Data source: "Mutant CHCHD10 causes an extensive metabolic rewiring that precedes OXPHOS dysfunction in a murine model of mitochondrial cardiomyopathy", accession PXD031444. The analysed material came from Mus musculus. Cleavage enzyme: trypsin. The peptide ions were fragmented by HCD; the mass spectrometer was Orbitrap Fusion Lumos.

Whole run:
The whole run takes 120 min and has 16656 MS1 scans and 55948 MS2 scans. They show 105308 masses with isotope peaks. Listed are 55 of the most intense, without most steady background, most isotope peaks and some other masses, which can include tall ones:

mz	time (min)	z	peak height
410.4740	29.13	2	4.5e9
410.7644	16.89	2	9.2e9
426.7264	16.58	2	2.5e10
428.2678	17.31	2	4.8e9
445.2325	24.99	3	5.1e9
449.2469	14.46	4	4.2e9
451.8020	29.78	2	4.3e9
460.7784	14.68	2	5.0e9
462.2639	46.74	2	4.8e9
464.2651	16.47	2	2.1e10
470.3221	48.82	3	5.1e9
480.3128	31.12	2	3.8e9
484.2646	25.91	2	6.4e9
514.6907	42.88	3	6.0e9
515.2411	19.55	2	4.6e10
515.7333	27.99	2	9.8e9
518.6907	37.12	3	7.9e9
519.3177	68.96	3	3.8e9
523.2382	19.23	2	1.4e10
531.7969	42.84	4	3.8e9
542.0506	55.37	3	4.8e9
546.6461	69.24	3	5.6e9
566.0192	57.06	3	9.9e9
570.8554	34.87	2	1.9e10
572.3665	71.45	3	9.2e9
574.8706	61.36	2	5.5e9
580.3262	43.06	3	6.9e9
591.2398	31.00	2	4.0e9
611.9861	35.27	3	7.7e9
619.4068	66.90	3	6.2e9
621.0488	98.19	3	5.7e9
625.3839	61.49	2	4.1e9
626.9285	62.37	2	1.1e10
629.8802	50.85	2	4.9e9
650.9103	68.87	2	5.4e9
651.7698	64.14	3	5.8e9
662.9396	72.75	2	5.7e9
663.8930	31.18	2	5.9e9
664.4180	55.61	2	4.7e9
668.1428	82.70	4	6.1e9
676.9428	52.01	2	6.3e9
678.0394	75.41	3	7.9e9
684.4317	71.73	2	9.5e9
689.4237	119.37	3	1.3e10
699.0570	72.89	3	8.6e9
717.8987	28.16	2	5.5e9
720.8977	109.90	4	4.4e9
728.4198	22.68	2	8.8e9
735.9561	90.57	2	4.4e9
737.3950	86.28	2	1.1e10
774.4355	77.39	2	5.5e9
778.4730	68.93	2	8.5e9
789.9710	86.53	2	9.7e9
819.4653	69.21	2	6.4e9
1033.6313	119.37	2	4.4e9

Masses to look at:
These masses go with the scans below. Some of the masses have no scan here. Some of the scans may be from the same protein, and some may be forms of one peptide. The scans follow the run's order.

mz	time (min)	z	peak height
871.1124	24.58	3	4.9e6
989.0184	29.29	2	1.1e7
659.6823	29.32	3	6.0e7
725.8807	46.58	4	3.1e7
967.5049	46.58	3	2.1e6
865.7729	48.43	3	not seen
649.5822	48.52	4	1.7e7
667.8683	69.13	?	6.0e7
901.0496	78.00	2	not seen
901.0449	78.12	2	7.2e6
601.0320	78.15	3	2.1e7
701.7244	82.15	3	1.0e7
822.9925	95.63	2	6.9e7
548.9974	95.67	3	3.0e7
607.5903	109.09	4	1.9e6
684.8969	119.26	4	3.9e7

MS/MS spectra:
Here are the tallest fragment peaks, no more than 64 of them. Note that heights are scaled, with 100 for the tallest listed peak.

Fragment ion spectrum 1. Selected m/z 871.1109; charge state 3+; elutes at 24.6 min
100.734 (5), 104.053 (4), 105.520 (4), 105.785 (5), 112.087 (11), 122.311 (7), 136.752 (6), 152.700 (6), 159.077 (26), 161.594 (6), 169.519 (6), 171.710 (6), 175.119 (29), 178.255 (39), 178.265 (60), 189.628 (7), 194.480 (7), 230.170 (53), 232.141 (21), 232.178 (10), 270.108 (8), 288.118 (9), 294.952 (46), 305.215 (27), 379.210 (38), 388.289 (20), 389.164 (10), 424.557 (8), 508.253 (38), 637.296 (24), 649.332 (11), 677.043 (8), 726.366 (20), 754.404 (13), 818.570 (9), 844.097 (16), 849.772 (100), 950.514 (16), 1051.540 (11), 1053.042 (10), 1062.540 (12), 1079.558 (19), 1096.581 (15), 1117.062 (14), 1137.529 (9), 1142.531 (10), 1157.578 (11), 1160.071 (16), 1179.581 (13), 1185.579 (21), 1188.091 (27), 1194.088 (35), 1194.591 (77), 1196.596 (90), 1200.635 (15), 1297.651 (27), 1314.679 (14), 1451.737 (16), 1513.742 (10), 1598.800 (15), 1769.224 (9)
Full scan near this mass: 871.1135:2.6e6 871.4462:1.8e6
Putative peptide: SAETEK(tmtpro)EM(ox)ANMK(tmtpro)EEFGR
Estimated confidence: near certain, 99%
Labelled peaks: 104.05 is immonium M; 112.09 is immonium R-NH3; 159.08 is b2; 175.12 is y1; 232.14 is y2; 270.11 is b3-H2O; 288.12 is b3; 305.22 is intact tag; 379.21 is y3; 389.16 is b4; 508.25 is y4; 637.30 is y5; 649.33 is y8-NH3^2; 849.77 is precursor-CH4SO^3; 950.51 is b6; 1062.54 is b7-NH3; 1079.56 is b7; 1117.06 is b14^2; 1200.64 is y7; 1314.68 is y8

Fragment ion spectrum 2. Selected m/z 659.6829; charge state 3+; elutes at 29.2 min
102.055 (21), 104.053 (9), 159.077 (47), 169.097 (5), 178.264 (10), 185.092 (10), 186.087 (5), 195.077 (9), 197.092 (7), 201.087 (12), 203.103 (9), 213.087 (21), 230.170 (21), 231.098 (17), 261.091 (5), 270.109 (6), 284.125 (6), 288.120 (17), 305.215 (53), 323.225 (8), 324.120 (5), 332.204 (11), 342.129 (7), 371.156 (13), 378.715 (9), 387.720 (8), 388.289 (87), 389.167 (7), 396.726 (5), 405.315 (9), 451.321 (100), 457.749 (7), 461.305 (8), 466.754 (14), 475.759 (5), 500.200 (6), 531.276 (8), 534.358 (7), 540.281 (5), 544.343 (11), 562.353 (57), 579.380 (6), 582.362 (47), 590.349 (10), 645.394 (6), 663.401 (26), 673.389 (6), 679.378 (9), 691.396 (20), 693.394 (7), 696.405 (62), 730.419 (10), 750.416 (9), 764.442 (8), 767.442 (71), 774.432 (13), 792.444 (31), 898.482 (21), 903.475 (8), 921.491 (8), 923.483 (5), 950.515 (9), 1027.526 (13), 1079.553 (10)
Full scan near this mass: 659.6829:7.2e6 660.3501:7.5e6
Against scan 1, the neutral mass is about 634.28 Da lighter. Shared peaks include scan 1's b2, b3, b4, b6 and b7.
Putative peptide: SAETEK(tmtpro)EMANMK(tmtpro)
Estimated confidence: near certain, 99%
Labelled peaks: 102.06 is immonium E; 104.05 is immonium M; 159.08 is b2; 186.09 is int(AN); 201.09 is int(AE); 203.10 is int(ET-CO); 213.09 is int(ET-H2O); 231.10 is int(ET); 261.09 is int(EM); 270.11 is b3-H2O; 288.12 is b3; 305.22 is intact tag; 371.16 is b4-H2O; 389.17 is b4; 451.32 is y1; 466.75 is b6-H2O^2; 475.76 is b6^2; 500.20 is b5-H2O; 531.28 is b7-H2O^2; 534.36 is int(EK(tmtpro)-CO); 540.28 is b7^2; 544.34 is int(EK(tmtpro)-H2O); 562.35 is int(EK(tmtpro)); 582.36 is y2; 645.39 is int(TEK(tmtpro)-H2O); 663.40 is int(TEK(tmtpro)); 673.39 is int(EK(tmtpro)E-H2O); 679.38 is y3-NH3; 691.40 is int(EK(tmtpro)E); 693.39 is int(K(tmtpro)EM); 696.41 is y3; 730.42 is y7^2; 750.42 is y4-NH3; 767.44 is y4; 792.44 is int(ETEK(tmtpro)); 898.48 is y5; 950.52 is b6; 1027.53 is y6; 1079.55 is b7

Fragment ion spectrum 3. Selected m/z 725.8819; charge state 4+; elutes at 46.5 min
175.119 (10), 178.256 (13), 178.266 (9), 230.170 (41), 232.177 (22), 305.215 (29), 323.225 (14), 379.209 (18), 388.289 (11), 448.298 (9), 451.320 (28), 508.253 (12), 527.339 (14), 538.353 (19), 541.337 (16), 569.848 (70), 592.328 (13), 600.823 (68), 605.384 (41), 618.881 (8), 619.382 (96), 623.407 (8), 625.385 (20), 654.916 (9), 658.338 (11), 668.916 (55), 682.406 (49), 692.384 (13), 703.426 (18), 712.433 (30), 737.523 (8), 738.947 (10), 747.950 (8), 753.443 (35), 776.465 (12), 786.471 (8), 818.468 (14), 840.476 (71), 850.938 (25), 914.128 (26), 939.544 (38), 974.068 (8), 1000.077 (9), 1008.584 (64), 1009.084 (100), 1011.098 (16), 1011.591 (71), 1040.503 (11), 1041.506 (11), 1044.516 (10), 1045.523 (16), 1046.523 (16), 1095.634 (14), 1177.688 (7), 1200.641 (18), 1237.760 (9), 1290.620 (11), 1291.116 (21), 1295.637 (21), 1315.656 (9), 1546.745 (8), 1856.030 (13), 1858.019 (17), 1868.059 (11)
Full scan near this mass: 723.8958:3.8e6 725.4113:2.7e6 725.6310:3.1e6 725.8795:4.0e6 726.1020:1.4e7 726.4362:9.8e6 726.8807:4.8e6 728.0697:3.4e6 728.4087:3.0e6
Relative to scan 1, this peptide measures about 289.19 Da heavier. Shared peaks include scan 1's y1, y3, y4 and y7.
Putative peptide: (tmtpro)-SAETEK(tmtpro)EMAN(deam)MK(tmtpro)EEFGR
Estimated confidence: very likely, 85%
Alternatives: something else (long shot, 15%)
Labelled peaks: 175.12 is y1; 305.22 is intact tag; 379.21 is y3; 508.25 is y4; 592.33 is b3; 600.82 is y7^2; 658.34 is y8^2; 692.38 is b7^2; 850.94 is b10^2; 1200.64 is y7; 1315.66 is y8

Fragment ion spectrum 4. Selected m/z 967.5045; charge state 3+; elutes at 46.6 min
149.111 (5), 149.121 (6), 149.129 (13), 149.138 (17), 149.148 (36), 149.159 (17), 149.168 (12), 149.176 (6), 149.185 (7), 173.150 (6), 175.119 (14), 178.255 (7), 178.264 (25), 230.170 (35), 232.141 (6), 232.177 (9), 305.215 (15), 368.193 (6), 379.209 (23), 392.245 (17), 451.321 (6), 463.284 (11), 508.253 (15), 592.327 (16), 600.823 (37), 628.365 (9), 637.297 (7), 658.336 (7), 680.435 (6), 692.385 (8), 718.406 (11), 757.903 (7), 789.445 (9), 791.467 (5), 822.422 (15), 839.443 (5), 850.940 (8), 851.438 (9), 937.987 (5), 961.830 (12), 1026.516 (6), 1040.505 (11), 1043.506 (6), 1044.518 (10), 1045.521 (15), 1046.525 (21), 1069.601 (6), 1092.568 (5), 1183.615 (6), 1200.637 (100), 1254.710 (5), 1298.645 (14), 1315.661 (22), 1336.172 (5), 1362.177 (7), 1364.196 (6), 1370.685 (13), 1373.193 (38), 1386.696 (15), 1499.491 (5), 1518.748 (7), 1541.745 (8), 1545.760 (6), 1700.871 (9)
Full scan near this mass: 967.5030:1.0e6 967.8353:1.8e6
The same neutral mass as scan 3, in a different charge state and at about the same time. Recurring here: scan 3's b10^2, y1, y3, y4, y7, y7^2, y8 and y8^2.
Putative peptide: (tmtpro)-SAETEK(tmtpro)EMAN(deam)MK(tmtpro)EEFGR
Estimated confidence: near certain, 99%
Labelled peaks: 175.12 is y1; 232.14 is y2; 305.22 is intact tag; 379.21 is y3; 392.25 is b1; 463.28 is b2; 508.25 is y4; 592.33 is b3; 600.82 is y7^2; 637.30 is y5; 658.34 is y8^2; 692.39 is b7^2; 757.90 is b8^2; 822.42 is b5; 850.94 is b10^2; 851.44 is b10^2+i; 961.83 is precursor-NH3^3; 1069.60 is y6; 1183.62 is y7-NH3; 1200.64 is y7; 1254.71 is b6; 1298.65 is y8-NH3; 1315.66 is y8; 1386.70 is y9; 1700.87 is b10

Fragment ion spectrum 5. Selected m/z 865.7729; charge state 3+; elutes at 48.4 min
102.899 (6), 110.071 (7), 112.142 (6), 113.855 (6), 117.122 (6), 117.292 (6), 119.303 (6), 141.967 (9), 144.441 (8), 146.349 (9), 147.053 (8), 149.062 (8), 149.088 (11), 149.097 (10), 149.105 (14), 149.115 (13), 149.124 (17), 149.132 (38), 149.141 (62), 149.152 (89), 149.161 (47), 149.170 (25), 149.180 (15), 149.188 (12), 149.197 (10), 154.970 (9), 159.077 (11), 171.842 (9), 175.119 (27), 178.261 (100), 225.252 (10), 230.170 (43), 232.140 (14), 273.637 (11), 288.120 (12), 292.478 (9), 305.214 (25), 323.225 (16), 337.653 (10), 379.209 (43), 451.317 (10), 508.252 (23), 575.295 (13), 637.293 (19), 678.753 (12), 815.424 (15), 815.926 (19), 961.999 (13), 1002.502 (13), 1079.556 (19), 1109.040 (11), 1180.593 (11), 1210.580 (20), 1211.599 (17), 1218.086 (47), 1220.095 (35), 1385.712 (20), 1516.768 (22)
Compared with scan 1, this peptide measures about 16.01 Da lighter. The peaks in common include that scan's b2, b3, b7, y1, y2, y3, y4 and y5.
Putative peptide: SAETEK(tmtpro)EMANMK(tmtpro)EEFGR
Estimated confidence: near certain, 99%
Labelled peaks: 159.08 is b2; 175.12 is y1; 232.14 is y2; 288.12 is b3; 305.21 is intact tag; 379.21 is y3; 508.25 is y4; 637.29 is y5; 1079.56 is b7; 1385.71 is y9; 1516.77 is y10

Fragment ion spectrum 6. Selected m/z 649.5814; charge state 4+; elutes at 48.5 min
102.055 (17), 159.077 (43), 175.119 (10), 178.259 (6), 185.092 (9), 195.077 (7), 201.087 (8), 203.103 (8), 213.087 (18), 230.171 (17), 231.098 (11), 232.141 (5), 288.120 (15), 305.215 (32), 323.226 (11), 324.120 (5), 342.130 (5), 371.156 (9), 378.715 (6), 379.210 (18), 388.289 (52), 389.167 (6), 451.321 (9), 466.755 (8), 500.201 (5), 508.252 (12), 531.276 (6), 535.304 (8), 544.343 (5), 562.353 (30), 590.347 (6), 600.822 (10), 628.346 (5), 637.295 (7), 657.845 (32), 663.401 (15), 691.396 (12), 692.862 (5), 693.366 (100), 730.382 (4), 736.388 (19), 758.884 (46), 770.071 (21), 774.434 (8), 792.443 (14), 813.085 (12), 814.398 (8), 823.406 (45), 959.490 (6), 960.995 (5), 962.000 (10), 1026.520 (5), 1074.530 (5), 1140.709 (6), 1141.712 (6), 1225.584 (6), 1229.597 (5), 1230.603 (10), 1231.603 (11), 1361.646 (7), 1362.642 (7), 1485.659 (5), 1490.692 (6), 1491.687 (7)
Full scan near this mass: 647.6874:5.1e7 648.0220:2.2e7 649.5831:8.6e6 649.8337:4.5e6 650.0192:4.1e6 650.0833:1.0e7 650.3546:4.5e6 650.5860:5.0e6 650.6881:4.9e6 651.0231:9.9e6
The same neutral mass as scan 5, at another charge and at about the same time. The peaks in common include scan 5's b2, b3, y1, y2, y3, y4 and y5.
Putative peptide: SAETEK(tmtpro)EMANMK(tmtpro)EEFGR
Estimated confidence: near certain, 99%
Labelled peaks: 102.06 is immonium E; 159.08 is b2; 175.12 is y1; 201.09 is int(AE); 203.10 is int(ET-CO); 213.09 is int(ET-H2O); 231.10 is int(ET); 232.14 is y2; 288.12 is b3; 305.22 is intact tag; 371.16 is b4-H2O; 379.21 is y3; 389.17 is b4; 466.76 is b6-H2O^2; 500.20 is b5-H2O; 508.25 is y4; 531.28 is b7-H2O^2; 535.30 is y6^2; 544.34 is int(EK(tmtpro)-H2O); 562.35 is int(EK(tmtpro)); 600.82 is y7^2; 637.30 is y5; 657.85 is y8^2; 663.40 is int(TEK(tmtpro)); 691.40 is int(EK(tmtpro)E); 693.37 is y9^2; 736.39 is y13^3; 758.88 is y10^2; 770.07 is y14^3; 792.44 is int(ETEK(tmtpro)); 813.09 is y15^3; 814.40 is y11-H2O^2; 823.41 is y11^2

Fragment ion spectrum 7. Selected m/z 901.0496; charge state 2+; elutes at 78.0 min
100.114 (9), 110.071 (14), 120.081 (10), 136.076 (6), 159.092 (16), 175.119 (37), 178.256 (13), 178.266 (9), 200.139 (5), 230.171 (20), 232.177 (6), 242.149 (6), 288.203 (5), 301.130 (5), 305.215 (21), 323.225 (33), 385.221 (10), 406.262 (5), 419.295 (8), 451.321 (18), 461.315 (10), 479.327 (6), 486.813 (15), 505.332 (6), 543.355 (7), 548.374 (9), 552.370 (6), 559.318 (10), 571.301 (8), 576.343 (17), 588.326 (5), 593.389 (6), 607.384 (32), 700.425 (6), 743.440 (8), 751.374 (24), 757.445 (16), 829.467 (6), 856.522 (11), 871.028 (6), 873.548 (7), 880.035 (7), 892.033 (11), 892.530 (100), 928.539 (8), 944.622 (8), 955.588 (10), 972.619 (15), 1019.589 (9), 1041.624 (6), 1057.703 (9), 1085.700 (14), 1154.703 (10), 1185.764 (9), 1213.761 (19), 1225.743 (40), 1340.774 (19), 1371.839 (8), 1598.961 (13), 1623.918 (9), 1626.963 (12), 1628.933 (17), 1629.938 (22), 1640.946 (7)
Putative peptide: (tmtpro)-RDALLVIQWNIR
Estimated confidence: very likely, 90%
Labelled peaks: 159.09 is immonium W; 175.12 is y1; 242.15 is int(IQ); 288.20 is y2; 301.13 is int(WN); 305.22 is intact tag; 385.22 is y3-NH3; 461.32 is b1; 486.81 is b6^2; 543.36 is b7^2; 559.32 is b2-NH3; 571.30 is y4-NH3; 576.34 is b2; 588.33 is y4; 607.38 is b8^2; 700.43 is b9^2; 743.44 is b4-NH3; 757.45 is b10^2; 829.47 is y6; 856.52 is b5-NH3; 873.55 is b5; 892.03 is precursor-H2O^2; 892.53 is precursor-NH3^2; 928.54 is y7; 944.62 is a6; 955.59 is b6-NH3; 972.62 is b6; 1041.62 is y8; 1057.70 is a7; 1085.70 is b7; 1154.70 is y9; 1185.76 is a8; 1213.76 is b8; 1225.74 is y10; 1340.77 is y11; 1626.96 is b11

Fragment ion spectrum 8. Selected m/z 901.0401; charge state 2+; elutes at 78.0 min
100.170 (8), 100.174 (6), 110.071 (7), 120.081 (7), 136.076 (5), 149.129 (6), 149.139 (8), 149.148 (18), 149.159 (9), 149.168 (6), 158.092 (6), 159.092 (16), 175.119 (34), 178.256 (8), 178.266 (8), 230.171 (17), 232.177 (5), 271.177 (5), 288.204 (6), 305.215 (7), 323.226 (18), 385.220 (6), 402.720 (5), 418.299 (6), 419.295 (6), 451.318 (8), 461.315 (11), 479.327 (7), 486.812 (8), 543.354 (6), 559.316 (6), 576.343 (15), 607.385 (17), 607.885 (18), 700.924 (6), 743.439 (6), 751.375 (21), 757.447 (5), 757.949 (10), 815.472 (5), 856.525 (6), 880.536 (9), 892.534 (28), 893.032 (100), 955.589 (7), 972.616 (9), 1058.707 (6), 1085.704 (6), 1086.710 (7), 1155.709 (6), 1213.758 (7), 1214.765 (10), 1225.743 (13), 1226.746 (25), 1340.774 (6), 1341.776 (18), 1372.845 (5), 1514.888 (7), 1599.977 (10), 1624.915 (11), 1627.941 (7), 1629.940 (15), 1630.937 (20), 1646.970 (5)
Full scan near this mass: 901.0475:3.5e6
Same precursor as scan 7 and at about the same time. The peaks in common include scan 7's b7^2, b8, b8^2, b10^2, y1, y2, y10 and y11.
Putative peptide: (tmtpro)-RDALLVIQWNIR
Estimated confidence: near certain, 99%
Labelled peaks: 158.09 is y1-NH3; 159.09 is immonium W; 175.12 is y1; 271.18 is y2-NH3; 288.20 is y2; 305.22 is intact tag; 385.22 is y3-NH3; 461.32 is b1; 486.81 is b6^2; 543.35 is b7^2; 559.32 is b2-NH3; 576.34 is b2; 607.39 is b8^2; 607.89 is b8^2+i; 743.44 is b4-NH3; 757.45 is b10^2; 856.53 is b5-NH3; 892.53 is precursor-NH3^2; 955.59 is b6-NH3; 972.62 is b6; 1085.70 is b7; 1086.71 is b7+i; 1213.76 is b8; 1225.74 is y10; 1340.77 is y11

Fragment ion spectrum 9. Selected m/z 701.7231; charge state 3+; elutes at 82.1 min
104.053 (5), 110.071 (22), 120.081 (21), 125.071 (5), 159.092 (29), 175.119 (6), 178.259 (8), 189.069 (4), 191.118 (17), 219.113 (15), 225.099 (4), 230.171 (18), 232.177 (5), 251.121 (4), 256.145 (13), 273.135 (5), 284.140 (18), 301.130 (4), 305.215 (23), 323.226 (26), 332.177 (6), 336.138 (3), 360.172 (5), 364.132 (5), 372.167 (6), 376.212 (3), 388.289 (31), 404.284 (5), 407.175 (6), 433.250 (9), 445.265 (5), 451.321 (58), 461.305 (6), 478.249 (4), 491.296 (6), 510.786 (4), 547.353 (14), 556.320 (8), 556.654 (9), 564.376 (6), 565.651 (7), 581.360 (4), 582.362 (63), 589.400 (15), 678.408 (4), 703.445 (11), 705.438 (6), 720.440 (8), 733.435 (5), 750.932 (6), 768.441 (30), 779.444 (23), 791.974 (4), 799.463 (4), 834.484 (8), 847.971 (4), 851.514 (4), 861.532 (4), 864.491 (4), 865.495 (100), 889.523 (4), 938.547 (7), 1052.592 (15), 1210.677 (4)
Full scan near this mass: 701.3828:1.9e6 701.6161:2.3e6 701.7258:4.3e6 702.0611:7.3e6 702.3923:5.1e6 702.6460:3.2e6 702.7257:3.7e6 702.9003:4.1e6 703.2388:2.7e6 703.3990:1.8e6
Putative peptide: AFMGVK(tmtpro)NWPWMK(tmtpro)
Estimated confidence: near certain, 99%
Labelled peaks: 104.05 is immonium M; 120.08 is immonium F; 159.09 is immonium W; 189.07 is int(MG); 191.12 is a2; 219.11 is b2; 256.15 is int(WP-CO); 273.14 is int(NW-CO); 284.14 is int(WP); 301.13 is int(NW); 305.22 is intact tag; 336.14 is int(FMG); 376.21 is y3-NH3^2; 407.18 is b4; 433.25 is y4^2; 451.32 is y1; 547.35 is int(K(tmtpro)N); 582.36 is y2; 589.40 is int(GVK(tmtpro)); 703.45 is int(GVK(tmtpro)N); 720.44 is int(MGVK(tmtpro)); 733.44 is int(K(tmtpro)NW); 768.44 is y3; 799.46 is y7^2; 865.50 is y4; 938.55 is b6; 1052.59 is b7

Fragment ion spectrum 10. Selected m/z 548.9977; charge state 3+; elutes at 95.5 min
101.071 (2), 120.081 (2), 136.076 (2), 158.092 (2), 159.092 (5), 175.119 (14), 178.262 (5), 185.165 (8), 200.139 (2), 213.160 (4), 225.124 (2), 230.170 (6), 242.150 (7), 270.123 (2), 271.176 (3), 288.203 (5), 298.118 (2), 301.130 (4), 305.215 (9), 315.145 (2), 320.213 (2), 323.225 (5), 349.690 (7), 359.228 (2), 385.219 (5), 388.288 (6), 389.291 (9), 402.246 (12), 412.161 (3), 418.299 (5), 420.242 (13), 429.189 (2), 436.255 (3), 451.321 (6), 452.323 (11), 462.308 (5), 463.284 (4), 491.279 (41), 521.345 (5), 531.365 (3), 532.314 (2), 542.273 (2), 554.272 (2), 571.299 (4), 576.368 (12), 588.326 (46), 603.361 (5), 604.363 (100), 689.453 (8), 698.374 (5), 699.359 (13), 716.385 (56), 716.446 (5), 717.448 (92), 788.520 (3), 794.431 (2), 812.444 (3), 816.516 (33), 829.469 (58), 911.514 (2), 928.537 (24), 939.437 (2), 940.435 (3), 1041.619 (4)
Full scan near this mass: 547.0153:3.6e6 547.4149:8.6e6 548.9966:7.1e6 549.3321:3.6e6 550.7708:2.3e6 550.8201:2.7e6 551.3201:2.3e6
Relative to scan 8, this peptide measures about 156.09 Da lighter. Shared peaks include that scan's y1 and y2. Moved by the same mass: scan 8's b2 to 420.24 (b1 here), b6 to 816.52 (b5 here).
Putative peptide: (tmtpro)-DALLVIQWNIR
Estimated confidence: near certain, 99%
Labelled peaks: 101.07 is immonium Q; 158.09 is y1-NH3; 159.09 is immonium W; 175.12 is y1; 185.17 is int(LV-CO); 213.16 is int(LV); 242.15 is int(IQ); 271.18 is y2-NH3; 288.20 is y2; 301.13 is int(WN); 305.22 is intact tag; 315.15 is int(QW); 385.22 is y3-NH3; 402.25 is y3; 420.24 is b1; 429.19 is int(QWN); 463.28 is a2; 491.28 is b2; 542.27 is int(IQWN); 571.30 is y4-NH3; 576.37 is a3; 588.33 is y4; 604.36 is b3; 689.45 is a4; 699.36 is y5-NH3; 716.39 is y5; 717.45 is b4; 788.52 is a5; 812.44 is y6-NH3; 816.52 is b5; 829.47 is y6; 911.51 is y7-NH3; 928.54 is y7; 1041.62 is y8

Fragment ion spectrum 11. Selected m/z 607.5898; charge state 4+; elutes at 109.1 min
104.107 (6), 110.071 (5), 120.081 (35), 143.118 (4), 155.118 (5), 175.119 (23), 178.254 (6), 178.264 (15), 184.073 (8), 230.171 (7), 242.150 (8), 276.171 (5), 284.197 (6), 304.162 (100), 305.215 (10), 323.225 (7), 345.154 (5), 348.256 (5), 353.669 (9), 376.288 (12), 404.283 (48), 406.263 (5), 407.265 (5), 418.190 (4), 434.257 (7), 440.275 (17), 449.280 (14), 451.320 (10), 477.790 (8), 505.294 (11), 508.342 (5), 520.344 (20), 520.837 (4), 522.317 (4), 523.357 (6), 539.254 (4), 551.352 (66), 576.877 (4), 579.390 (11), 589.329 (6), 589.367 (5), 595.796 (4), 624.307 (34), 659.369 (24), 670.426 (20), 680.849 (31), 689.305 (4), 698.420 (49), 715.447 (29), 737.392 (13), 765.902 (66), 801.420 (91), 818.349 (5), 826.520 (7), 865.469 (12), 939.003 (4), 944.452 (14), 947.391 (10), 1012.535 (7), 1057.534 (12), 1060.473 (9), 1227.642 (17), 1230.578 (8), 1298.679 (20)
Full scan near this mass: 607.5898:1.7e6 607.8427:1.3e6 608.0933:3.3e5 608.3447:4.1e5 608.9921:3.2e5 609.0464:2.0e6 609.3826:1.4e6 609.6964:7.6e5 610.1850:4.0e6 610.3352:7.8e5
Putative peptide: VFFK(tmtpro)AGLLGLLEEMRDER
Estimated confidence: near certain, 99%
Labelled peaks: 120.08 is immonium F; 175.12 is y1; 242.15 is int(AGL); 284.20 is int(GLL); 304.16 is y2; 305.22 is intact tag; 345.15 is y5-NH3^2; 353.67 is y5^2; 418.19 is y6^2; 440.28 is b5-H2O^2; 449.28 is b5^2; 477.79 is b6^2; 539.25 is y8^2; 595.80 is y9^2; 624.31 is y10^2; 680.85 is y11^2; 689.31 is y5-NH3; 737.39 is y12^2; 765.90 is y13^2; 801.42 is y14^2; 818.35 is y6-NH3; 826.52 is b4; 947.39 is y7-NH3; 1060.47 is y8-NH3; 1230.58 is y10-NH3

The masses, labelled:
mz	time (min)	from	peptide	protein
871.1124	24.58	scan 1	SAETEK(tmtpro)EM(ox)ANMK(tmtpro)EEFGR	Myh6
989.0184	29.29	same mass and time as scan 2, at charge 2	SAETEK(tmtpro)EMANMK(tmtpro)	Myh6 (or a close relative)
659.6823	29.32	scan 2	SAETEK(tmtpro)EMANMK(tmtpro)	Myh6 (or a close relative)
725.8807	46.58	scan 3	(tmtpro)-SAETEK(tmtpro)EMAN(deam)MK(tmtpro)EEFGR	Myh6
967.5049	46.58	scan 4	(tmtpro)-SAETEK(tmtpro)EMAN(deam)MK(tmtpro)EEFGR	Myh6
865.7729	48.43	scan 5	SAETEK(tmtpro)EMANMK(tmtpro)EEFGR	Myh6
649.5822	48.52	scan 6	SAETEK(tmtpro)EMANMK(tmtpro)EEFGR	Myh6
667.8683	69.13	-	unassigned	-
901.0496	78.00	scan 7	(tmtpro)-RDALLVIQWNIR	Myh6
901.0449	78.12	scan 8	(tmtpro)-RDALLVIQWNIR	Myh6
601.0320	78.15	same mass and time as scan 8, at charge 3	(tmtpro)-RDALLVIQWNIR	Myh6
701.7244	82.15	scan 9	AFMGVK(tmtpro)NWPWMK(tmtpro)	Myh6 (or a close relative)
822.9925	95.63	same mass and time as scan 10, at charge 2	(tmtpro)-DALLVIQWNIR	Myh6
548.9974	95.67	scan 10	(tmtpro)-DALLVIQWNIR	Myh6
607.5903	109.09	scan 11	VFFK(tmtpro)AGLLGLLEEMRDER	Myh6 (or a close relative)
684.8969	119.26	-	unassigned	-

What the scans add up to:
- Scans 1, 2, 3, 4, 5, 6, 7, 8, 9, 10 and 11: 6 peptides of Myosin-6 (Myh6, Q02566). These scans cover residues 765-782, 810-833 and 844-860 of its 1938 residues. 3 of the peptides could also come from a close relative.